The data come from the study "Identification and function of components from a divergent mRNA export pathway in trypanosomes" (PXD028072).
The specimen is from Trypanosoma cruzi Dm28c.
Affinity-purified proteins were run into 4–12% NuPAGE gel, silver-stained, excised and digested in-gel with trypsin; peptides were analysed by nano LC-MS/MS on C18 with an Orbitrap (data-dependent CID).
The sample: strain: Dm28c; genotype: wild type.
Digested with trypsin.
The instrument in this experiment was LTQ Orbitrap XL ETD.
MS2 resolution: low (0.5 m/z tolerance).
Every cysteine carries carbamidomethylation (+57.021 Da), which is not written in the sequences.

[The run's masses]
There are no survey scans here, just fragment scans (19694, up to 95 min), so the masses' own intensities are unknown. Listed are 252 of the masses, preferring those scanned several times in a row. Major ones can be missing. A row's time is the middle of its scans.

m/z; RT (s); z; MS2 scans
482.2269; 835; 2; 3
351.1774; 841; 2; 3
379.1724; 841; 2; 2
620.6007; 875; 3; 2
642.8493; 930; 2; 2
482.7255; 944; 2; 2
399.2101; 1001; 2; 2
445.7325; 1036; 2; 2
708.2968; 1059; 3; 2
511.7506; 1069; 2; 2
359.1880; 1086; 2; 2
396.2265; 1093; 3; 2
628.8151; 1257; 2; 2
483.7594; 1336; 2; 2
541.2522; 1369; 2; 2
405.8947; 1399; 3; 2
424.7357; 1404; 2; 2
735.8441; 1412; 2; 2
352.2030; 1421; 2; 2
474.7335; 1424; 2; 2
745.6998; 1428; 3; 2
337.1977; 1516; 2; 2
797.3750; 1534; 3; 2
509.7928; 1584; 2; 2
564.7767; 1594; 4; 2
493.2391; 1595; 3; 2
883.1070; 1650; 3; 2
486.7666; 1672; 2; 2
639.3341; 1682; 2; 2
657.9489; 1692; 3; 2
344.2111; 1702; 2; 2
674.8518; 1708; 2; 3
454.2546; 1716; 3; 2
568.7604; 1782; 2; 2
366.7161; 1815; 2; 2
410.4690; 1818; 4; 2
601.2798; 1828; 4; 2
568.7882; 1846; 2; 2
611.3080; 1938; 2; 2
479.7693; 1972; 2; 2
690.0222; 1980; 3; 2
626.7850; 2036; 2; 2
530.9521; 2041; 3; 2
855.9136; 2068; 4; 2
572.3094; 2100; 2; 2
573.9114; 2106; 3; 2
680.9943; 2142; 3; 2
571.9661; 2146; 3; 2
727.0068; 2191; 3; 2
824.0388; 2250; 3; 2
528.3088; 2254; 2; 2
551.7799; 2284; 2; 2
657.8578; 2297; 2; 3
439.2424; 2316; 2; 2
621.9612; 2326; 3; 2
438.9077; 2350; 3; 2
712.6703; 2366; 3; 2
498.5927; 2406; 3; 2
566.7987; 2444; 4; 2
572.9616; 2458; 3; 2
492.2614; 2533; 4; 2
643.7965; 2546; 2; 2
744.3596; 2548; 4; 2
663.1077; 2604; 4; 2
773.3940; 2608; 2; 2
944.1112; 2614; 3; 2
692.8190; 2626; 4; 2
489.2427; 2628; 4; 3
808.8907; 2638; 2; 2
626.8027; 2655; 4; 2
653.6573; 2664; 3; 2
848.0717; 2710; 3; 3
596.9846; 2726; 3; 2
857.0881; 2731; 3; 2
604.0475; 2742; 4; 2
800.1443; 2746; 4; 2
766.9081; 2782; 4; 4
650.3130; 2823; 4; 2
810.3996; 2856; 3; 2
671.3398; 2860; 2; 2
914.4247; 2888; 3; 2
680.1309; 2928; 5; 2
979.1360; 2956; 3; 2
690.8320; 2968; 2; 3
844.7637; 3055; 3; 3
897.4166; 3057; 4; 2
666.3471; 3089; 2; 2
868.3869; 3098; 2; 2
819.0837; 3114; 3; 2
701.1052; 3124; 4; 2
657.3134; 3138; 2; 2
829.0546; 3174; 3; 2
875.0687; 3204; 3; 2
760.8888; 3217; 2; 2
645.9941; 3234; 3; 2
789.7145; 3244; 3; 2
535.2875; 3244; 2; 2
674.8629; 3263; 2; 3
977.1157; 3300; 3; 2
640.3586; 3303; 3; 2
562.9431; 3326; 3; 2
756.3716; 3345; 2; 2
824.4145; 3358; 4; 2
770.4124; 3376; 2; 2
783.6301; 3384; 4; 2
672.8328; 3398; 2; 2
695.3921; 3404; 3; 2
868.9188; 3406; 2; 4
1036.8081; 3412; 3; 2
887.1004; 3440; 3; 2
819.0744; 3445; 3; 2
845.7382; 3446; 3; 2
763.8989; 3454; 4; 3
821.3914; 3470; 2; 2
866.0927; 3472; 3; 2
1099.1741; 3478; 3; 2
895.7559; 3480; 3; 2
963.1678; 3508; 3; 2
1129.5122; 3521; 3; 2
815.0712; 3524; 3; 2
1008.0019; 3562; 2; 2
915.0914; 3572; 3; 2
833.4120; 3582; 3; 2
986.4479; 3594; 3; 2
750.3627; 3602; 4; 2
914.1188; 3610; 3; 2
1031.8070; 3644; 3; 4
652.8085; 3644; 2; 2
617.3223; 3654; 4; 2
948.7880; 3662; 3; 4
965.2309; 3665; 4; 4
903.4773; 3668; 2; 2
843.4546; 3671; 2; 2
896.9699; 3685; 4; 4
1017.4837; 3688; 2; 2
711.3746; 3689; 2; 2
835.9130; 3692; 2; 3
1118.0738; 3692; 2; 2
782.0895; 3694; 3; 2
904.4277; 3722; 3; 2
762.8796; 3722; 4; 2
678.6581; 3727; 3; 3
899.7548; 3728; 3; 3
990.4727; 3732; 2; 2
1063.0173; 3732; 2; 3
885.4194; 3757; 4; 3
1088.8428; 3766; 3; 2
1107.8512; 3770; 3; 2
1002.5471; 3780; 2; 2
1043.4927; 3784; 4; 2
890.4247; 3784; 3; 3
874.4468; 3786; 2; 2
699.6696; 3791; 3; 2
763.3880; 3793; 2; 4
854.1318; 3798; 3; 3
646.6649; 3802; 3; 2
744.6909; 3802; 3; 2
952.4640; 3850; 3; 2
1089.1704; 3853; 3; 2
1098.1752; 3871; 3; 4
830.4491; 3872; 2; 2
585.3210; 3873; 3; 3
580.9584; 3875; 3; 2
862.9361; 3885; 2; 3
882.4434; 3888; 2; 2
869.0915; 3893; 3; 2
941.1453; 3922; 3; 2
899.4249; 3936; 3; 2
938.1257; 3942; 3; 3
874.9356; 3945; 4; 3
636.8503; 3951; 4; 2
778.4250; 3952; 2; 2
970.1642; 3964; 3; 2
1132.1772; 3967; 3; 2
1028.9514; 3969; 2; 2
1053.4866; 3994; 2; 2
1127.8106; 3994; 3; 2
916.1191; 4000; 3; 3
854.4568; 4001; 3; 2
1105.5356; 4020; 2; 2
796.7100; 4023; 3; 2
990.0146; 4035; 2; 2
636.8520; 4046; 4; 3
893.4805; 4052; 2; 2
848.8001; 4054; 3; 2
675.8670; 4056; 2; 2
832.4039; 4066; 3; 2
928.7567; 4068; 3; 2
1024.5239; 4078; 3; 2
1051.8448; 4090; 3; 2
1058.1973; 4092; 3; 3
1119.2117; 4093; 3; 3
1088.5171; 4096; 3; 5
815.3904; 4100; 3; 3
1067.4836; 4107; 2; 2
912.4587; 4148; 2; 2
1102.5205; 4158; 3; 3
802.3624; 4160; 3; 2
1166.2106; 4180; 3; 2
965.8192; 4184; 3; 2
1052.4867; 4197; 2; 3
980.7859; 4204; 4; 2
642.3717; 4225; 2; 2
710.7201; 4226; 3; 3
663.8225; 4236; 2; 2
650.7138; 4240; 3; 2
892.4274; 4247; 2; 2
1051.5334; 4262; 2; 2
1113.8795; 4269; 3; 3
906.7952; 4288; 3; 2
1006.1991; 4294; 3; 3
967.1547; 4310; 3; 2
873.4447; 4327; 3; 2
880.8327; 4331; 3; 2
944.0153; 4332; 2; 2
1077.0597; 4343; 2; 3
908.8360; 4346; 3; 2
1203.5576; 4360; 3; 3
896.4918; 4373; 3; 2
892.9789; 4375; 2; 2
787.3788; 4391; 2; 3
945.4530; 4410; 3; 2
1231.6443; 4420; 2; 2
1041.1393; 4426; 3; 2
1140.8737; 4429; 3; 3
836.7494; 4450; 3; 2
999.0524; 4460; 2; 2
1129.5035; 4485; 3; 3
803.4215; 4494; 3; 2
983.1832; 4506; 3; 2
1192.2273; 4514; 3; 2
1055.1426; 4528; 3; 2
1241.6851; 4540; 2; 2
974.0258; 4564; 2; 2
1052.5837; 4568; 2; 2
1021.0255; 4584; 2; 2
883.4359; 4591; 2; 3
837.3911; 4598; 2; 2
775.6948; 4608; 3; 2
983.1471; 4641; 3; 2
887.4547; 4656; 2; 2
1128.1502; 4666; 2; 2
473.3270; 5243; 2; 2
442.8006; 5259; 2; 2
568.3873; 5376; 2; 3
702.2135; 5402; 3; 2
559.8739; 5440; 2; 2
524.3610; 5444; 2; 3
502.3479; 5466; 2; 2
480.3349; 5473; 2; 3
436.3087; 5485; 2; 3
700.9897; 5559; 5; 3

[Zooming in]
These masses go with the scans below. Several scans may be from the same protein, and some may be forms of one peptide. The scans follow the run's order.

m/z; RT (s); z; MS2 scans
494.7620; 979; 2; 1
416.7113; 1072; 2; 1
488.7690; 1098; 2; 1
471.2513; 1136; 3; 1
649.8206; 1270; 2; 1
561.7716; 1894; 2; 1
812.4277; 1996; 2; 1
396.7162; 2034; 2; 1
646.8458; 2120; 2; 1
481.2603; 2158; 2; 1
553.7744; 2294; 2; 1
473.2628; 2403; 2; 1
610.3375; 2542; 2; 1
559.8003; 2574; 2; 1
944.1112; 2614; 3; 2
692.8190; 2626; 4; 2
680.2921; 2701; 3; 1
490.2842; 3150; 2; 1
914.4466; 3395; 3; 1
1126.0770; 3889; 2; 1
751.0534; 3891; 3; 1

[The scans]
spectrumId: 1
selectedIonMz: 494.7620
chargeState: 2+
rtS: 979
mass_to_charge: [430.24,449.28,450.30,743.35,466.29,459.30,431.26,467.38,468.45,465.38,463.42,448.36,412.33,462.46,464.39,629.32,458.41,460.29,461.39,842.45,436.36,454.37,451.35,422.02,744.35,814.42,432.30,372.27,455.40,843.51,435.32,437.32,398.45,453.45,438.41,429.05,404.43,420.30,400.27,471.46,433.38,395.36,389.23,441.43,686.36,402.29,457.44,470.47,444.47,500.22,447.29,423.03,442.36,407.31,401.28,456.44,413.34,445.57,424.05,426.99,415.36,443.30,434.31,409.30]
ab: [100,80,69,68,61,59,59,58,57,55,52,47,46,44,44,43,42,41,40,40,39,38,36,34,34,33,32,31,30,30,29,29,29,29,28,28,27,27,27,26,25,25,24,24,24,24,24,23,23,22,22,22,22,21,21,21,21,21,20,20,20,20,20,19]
Annotation:
m/z 372.27: b3 +RQS
m/z 500.22: b5 +GA
m/z 629.32: b6 +E
m/z 743.35: b7 +N
m/z 842.45: b8 +V
m/z 744.35: b7 isotope
ID: RQSGAENVK
Reliability: low, 60%
From: MSP domain-containing protein (TCDM_13989, V5BI56), if the peptide is right

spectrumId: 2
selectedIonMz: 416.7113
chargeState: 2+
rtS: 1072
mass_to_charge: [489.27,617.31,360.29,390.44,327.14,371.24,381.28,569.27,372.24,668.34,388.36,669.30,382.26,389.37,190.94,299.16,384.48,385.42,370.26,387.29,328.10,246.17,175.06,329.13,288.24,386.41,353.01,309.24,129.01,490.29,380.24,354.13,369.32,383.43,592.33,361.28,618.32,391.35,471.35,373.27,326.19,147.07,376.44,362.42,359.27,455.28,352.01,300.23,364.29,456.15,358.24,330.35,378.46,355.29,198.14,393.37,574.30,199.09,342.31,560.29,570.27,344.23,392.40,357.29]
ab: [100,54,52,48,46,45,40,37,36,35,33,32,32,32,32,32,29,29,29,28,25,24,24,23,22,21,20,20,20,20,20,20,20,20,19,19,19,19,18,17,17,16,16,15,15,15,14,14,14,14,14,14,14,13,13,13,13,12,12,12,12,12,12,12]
Annotation:
m/z 147.07: y1 +K
m/z 246.17: y2 +V
m/z 360.29: y3 +N
m/z 489.27: y4 +E
m/z 560.29: y5 +A
m/z 617.31: y6 +G
m/z 344.23: b4
m/z 342.31: y3-H2O
m/z 198.14: b2-H2O
m/z 326.19: b4-H2O
m/z 455.28: b5-H2O
m/z 569.27: b6-H2O
m/z 668.34: b7-H2O
m/z 490.29: y4 isotope
m/z 618.32: y6 isotope
ID: QSGAENVK
Reliability: high, 99%
From: MSP domain-containing protein (TCDM_13989, V5BI56)

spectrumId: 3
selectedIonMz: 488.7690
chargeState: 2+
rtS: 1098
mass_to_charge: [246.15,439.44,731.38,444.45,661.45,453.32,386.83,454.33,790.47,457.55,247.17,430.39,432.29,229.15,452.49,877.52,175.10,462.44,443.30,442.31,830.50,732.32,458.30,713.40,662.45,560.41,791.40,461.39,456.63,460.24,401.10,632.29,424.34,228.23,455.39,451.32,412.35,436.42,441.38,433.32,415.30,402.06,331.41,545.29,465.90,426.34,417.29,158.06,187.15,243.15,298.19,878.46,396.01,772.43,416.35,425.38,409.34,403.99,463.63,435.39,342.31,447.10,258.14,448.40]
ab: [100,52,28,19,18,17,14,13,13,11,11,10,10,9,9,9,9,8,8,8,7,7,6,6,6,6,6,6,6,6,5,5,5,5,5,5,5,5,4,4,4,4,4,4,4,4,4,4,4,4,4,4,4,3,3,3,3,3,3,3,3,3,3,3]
Annotation:
m/z 246.15: y2 +VK
m/z 432.29: y4 +GE
m/z 560.41: y5 +K
m/z 661.45: y6 +T
m/z 790.47: y7 +E
m/z 877.52: y8 +S
m/z 439.44: y8++
m/z 187.15: b2 +VS
m/z 417.29: b4 +ET
m/z 545.29: b5 +K
m/z 731.38: b7 +GE
m/z 830.50: b8 +V
m/z 228.23: y2-H2O
m/z 229.15: y2-NH3
m/z 415.30: y4-NH3
m/z 772.43: y7-H2O
m/z 386.83: y7-H2O++
m/z 430.39: y8-H2O++
m/z 298.19: b3-H2O
m/z 713.40: b7-H2O
m/z 662.45: y6 isotope
m/z 732.32: b7 isotope
m/z 791.40: y7 isotope
m/z 878.46: y8 isotope
ID: VSETKGEVK
Reliability: high, 99%
From: Uncharacterized protein (TCDM_00495, V5BBT3)

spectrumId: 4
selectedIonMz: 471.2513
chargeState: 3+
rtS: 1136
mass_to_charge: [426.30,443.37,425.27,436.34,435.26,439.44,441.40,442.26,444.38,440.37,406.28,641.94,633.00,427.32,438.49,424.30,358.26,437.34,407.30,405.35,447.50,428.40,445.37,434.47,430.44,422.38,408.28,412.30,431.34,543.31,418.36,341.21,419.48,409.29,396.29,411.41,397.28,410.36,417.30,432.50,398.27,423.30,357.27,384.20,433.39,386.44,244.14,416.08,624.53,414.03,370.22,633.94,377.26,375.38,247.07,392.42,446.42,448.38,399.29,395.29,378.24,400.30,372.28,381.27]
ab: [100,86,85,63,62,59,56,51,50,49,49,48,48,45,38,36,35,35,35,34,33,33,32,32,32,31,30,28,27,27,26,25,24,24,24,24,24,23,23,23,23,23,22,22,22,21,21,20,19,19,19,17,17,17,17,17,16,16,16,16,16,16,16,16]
Annotation:
m/z 358.26: y6++
m/z 384.20: b3 +RVQ
m/z 441.40: b9++
ID: RVQAANGPSQQQK
Reliability: fairly high, 95%
From: Uncharacterized protein (TCDM_00495, V5BBT3)

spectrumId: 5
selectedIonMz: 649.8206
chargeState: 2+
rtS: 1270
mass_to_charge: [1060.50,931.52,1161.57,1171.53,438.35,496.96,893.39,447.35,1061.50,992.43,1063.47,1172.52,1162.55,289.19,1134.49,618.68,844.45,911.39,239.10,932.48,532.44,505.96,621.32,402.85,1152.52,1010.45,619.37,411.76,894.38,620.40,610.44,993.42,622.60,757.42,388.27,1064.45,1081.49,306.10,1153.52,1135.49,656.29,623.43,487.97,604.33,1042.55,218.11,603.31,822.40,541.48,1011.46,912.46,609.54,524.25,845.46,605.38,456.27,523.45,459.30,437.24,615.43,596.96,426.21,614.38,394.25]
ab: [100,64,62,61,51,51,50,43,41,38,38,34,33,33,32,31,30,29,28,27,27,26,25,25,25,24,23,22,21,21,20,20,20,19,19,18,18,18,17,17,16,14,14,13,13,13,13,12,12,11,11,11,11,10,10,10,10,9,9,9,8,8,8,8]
Annotation:
m/z 218.11: y2 +AK
m/z 289.19: y3 +A
m/z 388.27: y4 +V
m/z 459.30: y5 +A
m/z 757.42: y8 +NPS
m/z 844.45: y9 +S
m/z 931.52: y10 +S
m/z 1060.50: y11 +E
m/z 1161.57: y12 +T
m/z 239.10: b2 +HT
m/z 656.29: b6
m/z 911.39: b9 +PSA
m/z 1010.45: b10 +V
m/z 1081.49: b11 +A
m/z 1152.52: b12 +A
m/z 1042.55: y11-H2O
m/z 437.24: b4-H2O
m/z 524.25: b5-H2O
m/z 822.40: b8-H2O
m/z 893.39: b9-H2O
m/z 992.43: b10-H2O
m/z 1063.47: b11-H2O
m/z 1134.49: b12-H2O
m/z 845.46: y9 isotope
m/z 912.46: b9 isotope
m/z 932.48: y10 isotope
m/z 1011.46: b10 isotope
m/z 1061.50: y11 isotope
m/z 1153.52: b12 isotope
m/z 1162.55: y12 isotope
ID: HTESSNPSAVAAK
Reliability: high, 99%
From: MSP domain-containing protein (TCDM_13989, V5BI56)

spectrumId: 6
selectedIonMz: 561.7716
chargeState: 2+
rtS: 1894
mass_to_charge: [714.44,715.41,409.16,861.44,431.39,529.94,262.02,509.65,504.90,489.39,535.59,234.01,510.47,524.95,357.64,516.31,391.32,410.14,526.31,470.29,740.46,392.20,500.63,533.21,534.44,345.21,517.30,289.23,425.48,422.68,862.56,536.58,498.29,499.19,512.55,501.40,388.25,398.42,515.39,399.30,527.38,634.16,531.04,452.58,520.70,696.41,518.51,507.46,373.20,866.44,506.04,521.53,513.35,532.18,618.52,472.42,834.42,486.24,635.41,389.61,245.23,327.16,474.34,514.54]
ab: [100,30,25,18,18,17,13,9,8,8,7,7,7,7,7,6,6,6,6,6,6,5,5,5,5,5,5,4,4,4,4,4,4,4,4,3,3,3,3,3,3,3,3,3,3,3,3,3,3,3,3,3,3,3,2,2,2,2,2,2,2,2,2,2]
Annotation:
m/z 289.23: y2 +NR
m/z 388.25: y3 +V
m/z 714.44: y6 +PQT
m/z 861.44: y7 +M[Oxidation]
m/z 431.39: y7++
m/z 262.02: b2 +NF
m/z 409.16: b3 +M[Oxidation]
m/z 834.42: b7
m/z 696.41: y6-H2O
m/z 410.14: b3 isotope
m/z 715.41: y6 isotope
m/z 862.56: y7 isotope
ID: NFM[Oxidation]PQTVNR
Reliability: high, 99%
From: Uncharacterized protein (TCDM_00495, V5BBT3)

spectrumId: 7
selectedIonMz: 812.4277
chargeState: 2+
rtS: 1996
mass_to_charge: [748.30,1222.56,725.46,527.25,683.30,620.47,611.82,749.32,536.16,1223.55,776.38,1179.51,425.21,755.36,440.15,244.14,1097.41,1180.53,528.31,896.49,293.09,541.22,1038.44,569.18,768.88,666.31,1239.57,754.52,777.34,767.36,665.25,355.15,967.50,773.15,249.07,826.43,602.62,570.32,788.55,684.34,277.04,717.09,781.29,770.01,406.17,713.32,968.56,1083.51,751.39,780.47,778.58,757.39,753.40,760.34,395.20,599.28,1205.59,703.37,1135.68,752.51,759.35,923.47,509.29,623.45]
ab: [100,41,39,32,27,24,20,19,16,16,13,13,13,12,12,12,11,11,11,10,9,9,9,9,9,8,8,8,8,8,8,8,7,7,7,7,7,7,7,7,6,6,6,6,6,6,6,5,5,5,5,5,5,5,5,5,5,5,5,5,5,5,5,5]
Annotation:
m/z 527.25: y5
m/z 683.30: y6 +R
m/z 1239.57: y12
m/z 620.47: y12++
m/z 768.88: y15++ +SPL
m/z 569.18: b6
m/z 1097.41: b11
m/z 509.29: y5-H2O
m/z 665.25: y6-H2O
m/z 666.31: y6-NH3
m/z 896.49: y8-NH3
m/z 967.50: y9-NH3
m/z 1038.44: y10-NH3
m/z 1222.56: y12-NH3
m/z 923.47: b10-H2O
m/z 244.14: a3
m/z 541.22: a6
m/z 725.46: y14++ or b15++
m/z 528.31: y5 isotope
m/z 684.34: y6 isotope
m/z 968.56: y9-NH3 isotope
m/z 1223.55: y12-NH3 isotope
ID: SSPLPSAATERPASPR
Reliability: fairly high, 90%
From: MSP domain-containing protein (TCDM_13989, V5BI56)

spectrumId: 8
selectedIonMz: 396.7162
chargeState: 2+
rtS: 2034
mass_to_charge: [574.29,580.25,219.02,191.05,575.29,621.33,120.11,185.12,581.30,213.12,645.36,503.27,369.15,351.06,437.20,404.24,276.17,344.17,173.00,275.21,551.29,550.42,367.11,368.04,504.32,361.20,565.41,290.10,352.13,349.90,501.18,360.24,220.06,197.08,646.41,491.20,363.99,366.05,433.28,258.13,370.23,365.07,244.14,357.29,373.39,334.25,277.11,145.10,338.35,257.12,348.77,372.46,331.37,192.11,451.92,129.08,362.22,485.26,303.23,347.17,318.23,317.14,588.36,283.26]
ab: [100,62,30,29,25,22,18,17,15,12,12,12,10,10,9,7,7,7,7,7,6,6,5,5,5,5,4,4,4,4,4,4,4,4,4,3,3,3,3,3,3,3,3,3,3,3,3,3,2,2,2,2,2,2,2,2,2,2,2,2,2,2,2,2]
Annotation:
m/z 503.27: y5
m/z 574.29: y6 +A
m/z 645.36: y7 +A
m/z 219.02: b2 +FA
m/z 290.10: b3 +A
m/z 347.17: b4 +G
m/z 485.26: y5-H2O
m/z 191.05: a2
m/z 504.32: y5 isotope
m/z 575.29: y6 isotope
ID: FAAGDAIK
Reliability: fairly high, 90%
From: Uncharacterized protein (TCDM_00495, V5BBT3)

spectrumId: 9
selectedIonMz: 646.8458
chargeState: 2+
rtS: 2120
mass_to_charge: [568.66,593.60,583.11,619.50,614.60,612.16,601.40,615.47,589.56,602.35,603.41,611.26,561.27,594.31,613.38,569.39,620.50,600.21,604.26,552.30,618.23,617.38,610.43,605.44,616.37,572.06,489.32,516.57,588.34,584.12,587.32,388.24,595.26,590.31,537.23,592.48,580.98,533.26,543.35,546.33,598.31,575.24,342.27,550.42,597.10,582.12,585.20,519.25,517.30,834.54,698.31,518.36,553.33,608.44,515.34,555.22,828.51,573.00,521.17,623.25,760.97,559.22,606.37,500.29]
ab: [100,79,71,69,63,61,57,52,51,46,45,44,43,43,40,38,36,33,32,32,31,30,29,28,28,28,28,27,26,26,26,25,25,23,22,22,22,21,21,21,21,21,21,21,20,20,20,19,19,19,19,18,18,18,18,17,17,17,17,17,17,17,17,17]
Annotation: none made
ID: no confident match

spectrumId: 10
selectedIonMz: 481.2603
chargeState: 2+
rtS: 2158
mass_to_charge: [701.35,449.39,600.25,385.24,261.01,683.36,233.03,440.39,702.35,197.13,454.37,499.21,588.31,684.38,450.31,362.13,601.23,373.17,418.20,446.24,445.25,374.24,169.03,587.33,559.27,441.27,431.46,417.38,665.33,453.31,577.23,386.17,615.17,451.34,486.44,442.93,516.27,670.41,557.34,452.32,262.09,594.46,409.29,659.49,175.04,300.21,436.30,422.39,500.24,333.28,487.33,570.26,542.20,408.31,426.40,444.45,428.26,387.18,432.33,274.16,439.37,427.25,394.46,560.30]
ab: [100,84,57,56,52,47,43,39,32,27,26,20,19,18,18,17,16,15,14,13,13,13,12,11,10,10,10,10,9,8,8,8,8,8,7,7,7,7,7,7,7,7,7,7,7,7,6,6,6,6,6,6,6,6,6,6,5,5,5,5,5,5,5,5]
Annotation:
m/z 175.04: y1 +R
m/z 385.24: y3 +PL
m/z 499.21: y4 +N
m/z 600.25: y5 +T
m/z 701.35: y6 +T
m/z 261.01: b2 +M[Oxidation]L
m/z 362.13: b3 +T
m/z 577.23: b5 +TN
m/z 445.25: b4-H2O
m/z 559.27: b5-H2O
m/z 233.03: a2
m/z 386.17: y3 isotope
m/z 500.24: y4 isotope
m/z 601.23: y5 isotope
m/z 702.35: y6 isotope
ID: M[Oxidation]LTTNPLR
Reliability: high, 99%
From: MSP domain-containing protein (TCDM_13989, V5BI56)

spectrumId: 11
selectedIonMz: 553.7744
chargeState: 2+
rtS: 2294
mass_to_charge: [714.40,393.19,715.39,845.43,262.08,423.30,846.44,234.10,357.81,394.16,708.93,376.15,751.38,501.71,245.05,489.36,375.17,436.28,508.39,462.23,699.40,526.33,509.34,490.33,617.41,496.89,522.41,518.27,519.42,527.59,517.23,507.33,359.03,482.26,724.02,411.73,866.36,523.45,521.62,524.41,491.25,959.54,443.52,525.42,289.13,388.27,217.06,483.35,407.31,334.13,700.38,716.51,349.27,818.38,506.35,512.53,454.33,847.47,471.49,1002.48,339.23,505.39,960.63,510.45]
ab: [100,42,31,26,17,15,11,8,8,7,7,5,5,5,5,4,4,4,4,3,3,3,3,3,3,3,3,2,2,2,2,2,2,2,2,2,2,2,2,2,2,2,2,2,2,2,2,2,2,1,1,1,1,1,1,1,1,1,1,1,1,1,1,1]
Against scan 6, this peptide measures about 15.99 Da lighter. Recurring here: that scan's b2 and y6. Moved by the same mass, divided by the ion's charge: that scan's b3 to 393.19, y7 to 845.43, y7++ to 423.30.
Annotation:
m/z 489.36: y4
m/z 617.41: y5 +Q
m/z 714.40: y6 +P
m/z 357.81: y6++
m/z 845.43: y7 +M
m/z 423.30: y7++
m/z 496.89: y8++ +F
m/z 262.08: b2 +NF
m/z 393.19: b3 +M
m/z 375.17: b3-H2O
m/z 376.15: b3-NH3
m/z 234.10: a2
m/z 462.23: a4
m/z 394.16: b3 isotope
m/z 715.39: y6 isotope
m/z 846.44: y7 isotope
ID: NFMPQTVNR
Reliability: high, 99%
From: Uncharacterized protein (TCDM_00495, V5BBT3)

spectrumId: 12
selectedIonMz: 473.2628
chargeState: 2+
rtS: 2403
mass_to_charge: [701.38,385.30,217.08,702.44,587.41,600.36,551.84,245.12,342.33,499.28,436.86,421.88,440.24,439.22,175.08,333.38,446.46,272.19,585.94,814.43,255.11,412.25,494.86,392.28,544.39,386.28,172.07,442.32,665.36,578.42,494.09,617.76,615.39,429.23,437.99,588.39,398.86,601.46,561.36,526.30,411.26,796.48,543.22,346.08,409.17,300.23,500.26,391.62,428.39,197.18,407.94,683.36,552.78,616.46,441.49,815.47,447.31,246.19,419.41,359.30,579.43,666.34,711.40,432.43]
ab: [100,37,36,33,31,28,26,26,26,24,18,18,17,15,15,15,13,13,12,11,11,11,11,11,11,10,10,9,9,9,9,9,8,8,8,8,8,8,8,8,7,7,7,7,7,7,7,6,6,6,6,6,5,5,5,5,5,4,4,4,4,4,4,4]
Against scan 10, the neutral mass is about 15.99 Da lighter. Recurring here: that scan's y1, y3, y4, y5 and y6. Moved by the same mass: that scan's b2 to 245.12, b3 to 346.08, b5 to 561.36.
Annotation:
m/z 175.08: y1 +R
m/z 385.30: y3 +PL
m/z 499.28: y4 +N
m/z 600.36: y5 +T
m/z 701.38: y6 +T
m/z 814.43: y7 +L
m/z 245.12: b2 +ML
m/z 346.08: b3 +T
m/z 561.36: b5 +TN
m/z 683.36: y6-H2O
m/z 796.48: y7-H2O
m/z 429.23: b4-H2O
m/z 543.22: b5-H2O
m/z 217.08: a2
m/z 386.28: y3 isotope
m/z 500.26: y4 isotope
m/z 601.46: y5 isotope
m/z 702.44: y6 isotope
m/z 815.47: y7 isotope
ID: MLTTNPLR
Reliability: high, 99%
From: MSP domain-containing protein (TCDM_13989, V5BI56)

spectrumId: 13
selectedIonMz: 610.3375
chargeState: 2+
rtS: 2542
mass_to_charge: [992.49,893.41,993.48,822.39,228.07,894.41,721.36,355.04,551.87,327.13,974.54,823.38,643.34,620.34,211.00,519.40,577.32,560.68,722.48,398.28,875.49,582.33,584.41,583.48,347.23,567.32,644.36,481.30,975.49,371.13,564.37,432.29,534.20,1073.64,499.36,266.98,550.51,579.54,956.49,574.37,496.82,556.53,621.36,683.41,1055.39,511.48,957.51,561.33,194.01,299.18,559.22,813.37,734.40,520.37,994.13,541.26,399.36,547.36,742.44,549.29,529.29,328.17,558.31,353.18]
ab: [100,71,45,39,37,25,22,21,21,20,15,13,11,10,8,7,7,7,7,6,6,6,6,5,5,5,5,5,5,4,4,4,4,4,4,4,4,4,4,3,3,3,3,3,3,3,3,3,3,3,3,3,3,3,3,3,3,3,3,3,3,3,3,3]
Annotation:
m/z 432.29: y3 +WVK
m/z 519.40: y4 +S
m/z 620.34: y5 +T
m/z 721.36: y6 +T
m/z 822.39: y7 +T
m/z 893.41: y8 +A
m/z 992.49: y9 +V
m/z 228.07: b2 +VQ
m/z 327.13: b3 +V
m/z 398.28: b4 +A
m/z 499.36: b5 +T
m/z 1073.64: b10
m/z 875.49: y8-H2O
m/z 551.87: y10-H2O++
m/z 211.00: b2-NH3
m/z 481.30: b5-H2O
m/z 582.33: b6-H2O
m/z 683.41: b7-H2O
m/z 956.49: b9-H2O
m/z 299.18: a3
m/z 974.54: b9 or y9-H2O
m/z 520.37: y4 isotope
m/z 621.36: y5 isotope
m/z 722.48: y6 isotope
m/z 823.38: y7 isotope
m/z 894.41: y8 isotope
m/z 993.48: y9 isotope
ID: VQVATTTSWVK
Reliability: high, 99%
From: Uncharacterized protein (TCDM_00495, V5BBT3)

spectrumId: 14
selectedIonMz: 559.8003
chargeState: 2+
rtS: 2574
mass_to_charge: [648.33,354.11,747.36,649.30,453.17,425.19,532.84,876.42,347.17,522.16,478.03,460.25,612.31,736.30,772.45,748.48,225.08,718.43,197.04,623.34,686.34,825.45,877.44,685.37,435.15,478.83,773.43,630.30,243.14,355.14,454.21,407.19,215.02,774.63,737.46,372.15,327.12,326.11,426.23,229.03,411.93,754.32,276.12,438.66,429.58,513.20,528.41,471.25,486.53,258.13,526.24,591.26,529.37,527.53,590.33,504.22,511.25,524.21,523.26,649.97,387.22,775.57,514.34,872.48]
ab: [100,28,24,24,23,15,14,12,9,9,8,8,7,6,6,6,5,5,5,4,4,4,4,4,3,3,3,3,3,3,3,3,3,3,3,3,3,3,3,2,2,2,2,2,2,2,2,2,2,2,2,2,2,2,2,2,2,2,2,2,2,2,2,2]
Annotation:
m/z 276.12: y2 +EK
m/z 347.17: y3 +A
m/z 460.25: y4 +L
m/z 648.33: y6 +ST
m/z 747.36: y7 +V
m/z 876.42: y8 +E
m/z 243.14: b2 +EL
m/z 372.15: b3 +E
m/z 772.45: b7
m/z 630.30: y6-H2O
m/z 225.08: b2-H2O
m/z 354.11: b3-H2O
m/z 453.17: b4-H2O
m/z 754.32: b7-H2O
m/z 825.45: b8-H2O
m/z 649.30: y6 isotope
m/z 748.48: y7 isotope
m/z 773.43: b7 isotope
m/z 877.44: y8 isotope
ID: ELEVSTLAEK
Reliability: high, 99%
From: MSP domain-containing protein (TCDM_13989, V5BI56)

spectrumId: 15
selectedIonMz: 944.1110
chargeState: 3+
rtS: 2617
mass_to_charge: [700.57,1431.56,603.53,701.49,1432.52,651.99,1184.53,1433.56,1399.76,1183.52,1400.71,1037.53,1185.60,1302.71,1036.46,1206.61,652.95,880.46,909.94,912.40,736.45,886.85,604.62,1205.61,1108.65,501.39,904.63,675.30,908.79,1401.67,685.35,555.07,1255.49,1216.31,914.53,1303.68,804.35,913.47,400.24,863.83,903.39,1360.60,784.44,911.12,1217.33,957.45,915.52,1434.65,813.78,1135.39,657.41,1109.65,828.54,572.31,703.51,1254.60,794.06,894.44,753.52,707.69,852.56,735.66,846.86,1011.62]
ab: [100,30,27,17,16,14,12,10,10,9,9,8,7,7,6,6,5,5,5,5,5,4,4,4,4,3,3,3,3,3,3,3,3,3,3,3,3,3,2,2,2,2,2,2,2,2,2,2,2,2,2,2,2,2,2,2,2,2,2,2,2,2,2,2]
Annotation:
m/z 400.24: y3 +PQR
m/z 784.44: y6 +QQQ
m/z 912.40: y7 +Q
m/z 1108.65: y9 +PV
m/z 1205.61: y10 +P
m/z 603.53: y10++
m/z 1302.71: y11 +P
m/z 651.99: y11++
m/z 1399.76: y12 +P
m/z 700.57: y12++
m/z 904.63: y16++
m/z 1360.60: b11
m/z 1431.56: b12 +A
m/z 804.35: b14-H2O++
m/z 913.47: y7 isotope
m/z 1109.65: y9 isotope
m/z 1303.68: y11 isotope
m/z 1400.71: y12 isotope
m/z 1432.52: b12 isotope
ID: MFHQGMQYSSYAPPPPVQQQQPQR
Reliability: fairly high, 90%
From: Uncharacterized protein (TCDM_00495, V5BBT3)

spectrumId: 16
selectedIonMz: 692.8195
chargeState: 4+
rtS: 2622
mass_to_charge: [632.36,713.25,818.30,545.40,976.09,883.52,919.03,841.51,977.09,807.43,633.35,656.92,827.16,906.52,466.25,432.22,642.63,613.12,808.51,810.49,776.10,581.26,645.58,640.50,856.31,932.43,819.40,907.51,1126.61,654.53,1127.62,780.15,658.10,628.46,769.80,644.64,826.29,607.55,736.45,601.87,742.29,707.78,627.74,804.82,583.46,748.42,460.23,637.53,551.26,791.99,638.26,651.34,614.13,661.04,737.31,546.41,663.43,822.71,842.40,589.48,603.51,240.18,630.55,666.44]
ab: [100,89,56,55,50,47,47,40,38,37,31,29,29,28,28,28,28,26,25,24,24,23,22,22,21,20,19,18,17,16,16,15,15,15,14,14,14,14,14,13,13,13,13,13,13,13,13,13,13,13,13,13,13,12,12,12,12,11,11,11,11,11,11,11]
Annotation:
m/z 432.22: y3 +QER
m/z 545.40: y4 +L
m/z 632.36: y5 +S
m/z 818.30: y6 +W
m/z 932.43: y7 +N
m/z 776.10: b14++
m/z 826.29: b15++ +T
m/z 883.52: b16++ +N
m/z 919.03: b17++ +A
m/z 976.09: b18++ +N
m/z 713.25: b19+++ +W
m/z 546.41: y4 isotope
m/z 633.35: y5 isotope
m/z 819.40: y6 isotope
ID: GQHWGSQPGHTVDYTNANWSLQER
Reliability: high, 99%
From: Uncharacterized protein (TCDM_00495, V5BBT3)

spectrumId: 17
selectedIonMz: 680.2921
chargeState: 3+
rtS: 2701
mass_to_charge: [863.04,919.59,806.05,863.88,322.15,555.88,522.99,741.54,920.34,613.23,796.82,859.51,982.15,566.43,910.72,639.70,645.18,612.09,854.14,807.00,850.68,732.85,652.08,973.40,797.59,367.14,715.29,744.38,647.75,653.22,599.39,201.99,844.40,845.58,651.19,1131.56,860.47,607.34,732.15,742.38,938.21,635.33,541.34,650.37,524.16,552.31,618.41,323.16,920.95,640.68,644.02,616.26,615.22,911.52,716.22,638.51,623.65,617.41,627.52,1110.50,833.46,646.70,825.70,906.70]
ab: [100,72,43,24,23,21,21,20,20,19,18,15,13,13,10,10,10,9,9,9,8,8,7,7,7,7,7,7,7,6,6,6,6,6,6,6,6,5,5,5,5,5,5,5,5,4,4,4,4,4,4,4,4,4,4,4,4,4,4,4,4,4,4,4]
Annotation:
m/z 322.15: y2 +FR
m/z 552.31: y4 +DD
m/z 715.29: y5 +Y
m/z 844.40: y6 +E
m/z 973.40: y7 +E
m/z 1110.50: y8 +H
m/z 555.88: y8++
m/z 612.09: y9++ +I
m/z 741.54: y11++ +EE
m/z 806.05: y12++ +E
m/z 863.04: y13++ +N
m/z 919.59: y14++ +L
m/z 613.23: y14+++
m/z 201.99: b2 +SN
m/z 744.38: b12++
m/z 859.51: b14++ +DD
m/z 796.82: y12-H2O++
m/z 854.14: y13-H2O++
m/z 850.68: b14-H2O++ or b14-NH3++
m/z 910.72: y14-H2O++ or y14-NH3++
m/z 716.22: y5 isotope
ID: SNLNEEEIHEEYDDFR
Reliability: high, 99%
From: MSP domain-containing protein (TCDM_13989, V5BI56)

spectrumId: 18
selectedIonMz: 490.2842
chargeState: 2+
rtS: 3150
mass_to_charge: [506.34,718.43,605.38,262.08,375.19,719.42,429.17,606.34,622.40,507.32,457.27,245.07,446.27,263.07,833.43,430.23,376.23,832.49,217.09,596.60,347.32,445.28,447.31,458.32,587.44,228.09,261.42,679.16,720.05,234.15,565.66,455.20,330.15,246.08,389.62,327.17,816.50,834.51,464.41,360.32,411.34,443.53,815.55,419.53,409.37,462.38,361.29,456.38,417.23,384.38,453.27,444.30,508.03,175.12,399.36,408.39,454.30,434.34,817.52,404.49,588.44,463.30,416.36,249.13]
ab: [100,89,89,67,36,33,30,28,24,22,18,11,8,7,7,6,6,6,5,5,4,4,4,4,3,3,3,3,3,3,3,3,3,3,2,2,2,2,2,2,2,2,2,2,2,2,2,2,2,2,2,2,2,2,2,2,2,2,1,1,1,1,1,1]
Annotation:
m/z 506.34: y4
m/z 605.38: y5 +V
m/z 718.43: y6 +I
m/z 832.49: y7 +N
m/z 262.08: b2 +FN
m/z 375.19: b3 +I
m/z 833.43: b7
m/z 228.09: y2-H2O
m/z 245.07: b2-NH3
m/z 457.27: b4-NH3
m/z 816.50: b7-NH3
m/z 234.15: a2
m/z 347.32: a3
m/z 446.27: a4
m/z 376.23: b3 isotope
m/z 458.32: b4-NH3 isotope
m/z 507.32: y4 isotope
m/z 606.34: y5 isotope
m/z 719.42: y6 isotope
m/z 817.52: b7-NH3 isotope
m/z 834.51: b7 isotope
ID: FNIVPYVK
Reliability: high, 98%
From: MSP domain-containing protein (TCDM_13989, V5BI56)

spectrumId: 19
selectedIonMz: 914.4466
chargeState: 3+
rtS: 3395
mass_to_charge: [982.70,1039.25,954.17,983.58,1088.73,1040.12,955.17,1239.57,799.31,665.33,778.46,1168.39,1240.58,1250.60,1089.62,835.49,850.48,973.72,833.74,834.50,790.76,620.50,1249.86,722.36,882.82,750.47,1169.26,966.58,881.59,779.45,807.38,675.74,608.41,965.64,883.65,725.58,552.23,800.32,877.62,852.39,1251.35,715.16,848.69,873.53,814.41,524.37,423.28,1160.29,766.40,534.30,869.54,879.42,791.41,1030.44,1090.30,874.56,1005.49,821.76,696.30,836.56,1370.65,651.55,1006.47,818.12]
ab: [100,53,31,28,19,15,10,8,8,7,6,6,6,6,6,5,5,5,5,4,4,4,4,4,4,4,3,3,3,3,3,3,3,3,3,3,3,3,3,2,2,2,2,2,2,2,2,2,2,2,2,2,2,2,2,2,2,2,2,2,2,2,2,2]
Annotation:
m/z 1005.49: y9
m/z 1239.57: y11 +PH
m/z 848.69: y15++
m/z 954.17: y17++ +PN
m/z 982.70: y18++ +G
m/z 1039.25: y19++ +I
m/z 1088.73: y20++ +V
m/z 665.33: b5
m/z 778.46: b6 +I
m/z 835.49: b7 +G
m/z 779.45: b6 isotope
m/z 836.56: b7 isotope
m/z 1240.58: y11 isotope
ID: IEYCVIGPNDVIEPHCANVSDIVK
Reliability: fairly high, 90%
From: MSP domain-containing protein (TCDM_13989, V5BI56)

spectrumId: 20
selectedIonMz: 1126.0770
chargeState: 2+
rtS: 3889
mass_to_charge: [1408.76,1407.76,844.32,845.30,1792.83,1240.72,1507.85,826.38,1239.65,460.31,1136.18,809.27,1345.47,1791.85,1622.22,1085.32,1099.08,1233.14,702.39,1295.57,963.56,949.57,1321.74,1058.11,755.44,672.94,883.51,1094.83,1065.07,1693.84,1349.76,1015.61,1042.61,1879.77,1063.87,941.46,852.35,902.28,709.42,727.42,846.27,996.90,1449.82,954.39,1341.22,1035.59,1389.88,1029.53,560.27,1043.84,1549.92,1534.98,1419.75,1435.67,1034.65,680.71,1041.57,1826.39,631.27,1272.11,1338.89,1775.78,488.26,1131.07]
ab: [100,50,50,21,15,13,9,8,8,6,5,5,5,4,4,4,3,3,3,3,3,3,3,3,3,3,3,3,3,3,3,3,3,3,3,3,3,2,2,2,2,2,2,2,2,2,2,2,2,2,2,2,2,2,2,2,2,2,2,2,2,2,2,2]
Annotation:
m/z 460.31: y4
m/z 1041.57: y10
m/z 1239.65: y12 +PT
m/z 1407.76: y14 +PA
m/z 631.27: b6
m/z 844.32: b8 +NV
m/z 941.46: b9 +P
m/z 1791.85: b18
m/z 1389.88: y14-H2O
m/z 826.38: b8-H2O
m/z 845.30: b8 isotope
ID: [Acetyl]-TDIDGSNVPAPTNAALIVSPEK
Reliability: fairly high, 90%
From: MSP domain-containing protein (TCDM_13989, V5BI56)

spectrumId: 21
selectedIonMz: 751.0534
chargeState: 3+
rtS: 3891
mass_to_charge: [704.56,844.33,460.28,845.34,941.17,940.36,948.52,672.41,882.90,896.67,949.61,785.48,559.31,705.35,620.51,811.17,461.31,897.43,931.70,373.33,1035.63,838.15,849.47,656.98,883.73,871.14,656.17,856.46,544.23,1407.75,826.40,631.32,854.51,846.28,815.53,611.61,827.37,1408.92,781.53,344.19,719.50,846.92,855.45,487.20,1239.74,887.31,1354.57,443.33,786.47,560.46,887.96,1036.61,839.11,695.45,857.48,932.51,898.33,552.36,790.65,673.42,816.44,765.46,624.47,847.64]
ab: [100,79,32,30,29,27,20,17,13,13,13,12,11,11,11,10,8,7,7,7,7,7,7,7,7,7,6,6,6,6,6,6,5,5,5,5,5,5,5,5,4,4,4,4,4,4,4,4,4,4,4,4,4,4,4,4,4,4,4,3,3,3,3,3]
The same neutral mass as scan 20, in a different charge state and at about the same time. Recurring here: scan 20's b6, b8, y4, y12 and y14.
Annotation:
m/z 460.28: y4
m/z 559.31: y5 +V
m/z 672.41: y6 +I
m/z 785.48: y7 +L
m/z 856.46: y8 +A
m/z 1239.74: y12
m/z 620.51: y12++
m/z 1407.75: y14 +PA
m/z 704.56: y14++
m/z 811.17: y16++ +NV
m/z 854.51: y17++ +S
m/z 882.90: y18++ +G
m/z 487.20: b4
m/z 544.23: b5 +G
m/z 631.32: b6 +S
m/z 844.33: b8 +NV
m/z 846.92: b17++
m/z 896.67: b18++ +V
m/z 826.40: b8-H2O
m/z 344.19: a3
m/z 940.36: y19++ or b19++
m/z 461.31: y4 isotope
m/z 560.46: y5 isotope
m/z 673.42: y6 isotope
m/z 786.47: y7 isotope
m/z 845.34: b8 isotope
m/z 857.48: y8 isotope
m/z 1408.92: y14 isotope
ID: [Acetyl]-TDIDGSNVPAPTNAALIVSPEK
Reliability: high, 99%
From: MSP domain-containing protein (TCDM_13989, V5BI56)

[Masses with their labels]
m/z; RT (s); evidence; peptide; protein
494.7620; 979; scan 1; RQSGAENVK (uncertain); MSP domain-containing protein (V5BI56), if the peptide is right
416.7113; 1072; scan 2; QSGAENVK; MSP domain-containing protein (V5BI56)
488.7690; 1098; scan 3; VSETKGEVK; Uncharacterized protein (V5BBT3)
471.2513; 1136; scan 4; RVQAANGPSQQQK; Uncharacterized protein (V5BBT3)
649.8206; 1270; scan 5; HTESSNPSAVAAK; MSP domain-containing protein (V5BI56)
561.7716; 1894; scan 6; NFM[Oxidation]PQTVNR; Uncharacterized protein (V5BBT3)
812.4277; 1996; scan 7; SSPLPSAATERPASPR; MSP domain-containing protein (V5BI56)
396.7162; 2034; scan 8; FAAGDAIK; Uncharacterized protein (V5BBT3)
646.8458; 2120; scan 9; no label; -
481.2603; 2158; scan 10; M[Oxidation]LTTNPLR; MSP domain-containing protein (V5BI56)
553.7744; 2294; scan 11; NFMPQTVNR; Uncharacterized protein (V5BBT3)
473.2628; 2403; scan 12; MLTTNPLR; MSP domain-containing protein (V5BI56)
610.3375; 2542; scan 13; VQVATTTSWVK; Uncharacterized protein (V5BBT3)
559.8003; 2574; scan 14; ELEVSTLAEK; MSP domain-containing protein (V5BI56)
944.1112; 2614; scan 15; MFHQGMQYSSYAPPPPVQQQQPQR; Uncharacterized protein (V5BBT3)
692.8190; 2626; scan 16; GQHWGSQPGHTVDYTNANWSLQER; Uncharacterized protein (V5BBT3)
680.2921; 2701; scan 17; SNLNEEEIHEEYDDFR; MSP domain-containing protein (V5BI56)
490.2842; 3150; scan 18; FNIVPYVK; MSP domain-containing protein (V5BI56)
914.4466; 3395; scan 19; IEYCVIGPNDVIEPHCANVSDIVK; MSP domain-containing protein (V5BI56)
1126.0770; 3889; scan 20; [Acetyl]-TDIDGSNVPAPTNAALIVSPEK; MSP domain-containing protein (V5BI56)
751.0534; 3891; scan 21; [Acetyl]-TDIDGSNVPAPTNAALIVSPEK; MSP domain-containing protein (V5BI56)

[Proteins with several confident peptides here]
- Scans 2, 5, 7, 10, 12, 14, 17, 18, 19, 20 and 21: 9 peptides of MSP domain-containing protein (TCDM_13989, V5BI56). These scans cover residues 2-31, 50-57, 82-121, 150-186 and 191-200 of its 234 residues. Scan 1 may belong here too.
- Scans 3, 4, 6, 8, 11, 13, 15 and 16: 7 peptides of Uncharacterized protein (TCDM_00495, V5BBT3). These scans cover residues 7-15, 30-37, 52-75, 247-270 and 274-306 of its 337 residues.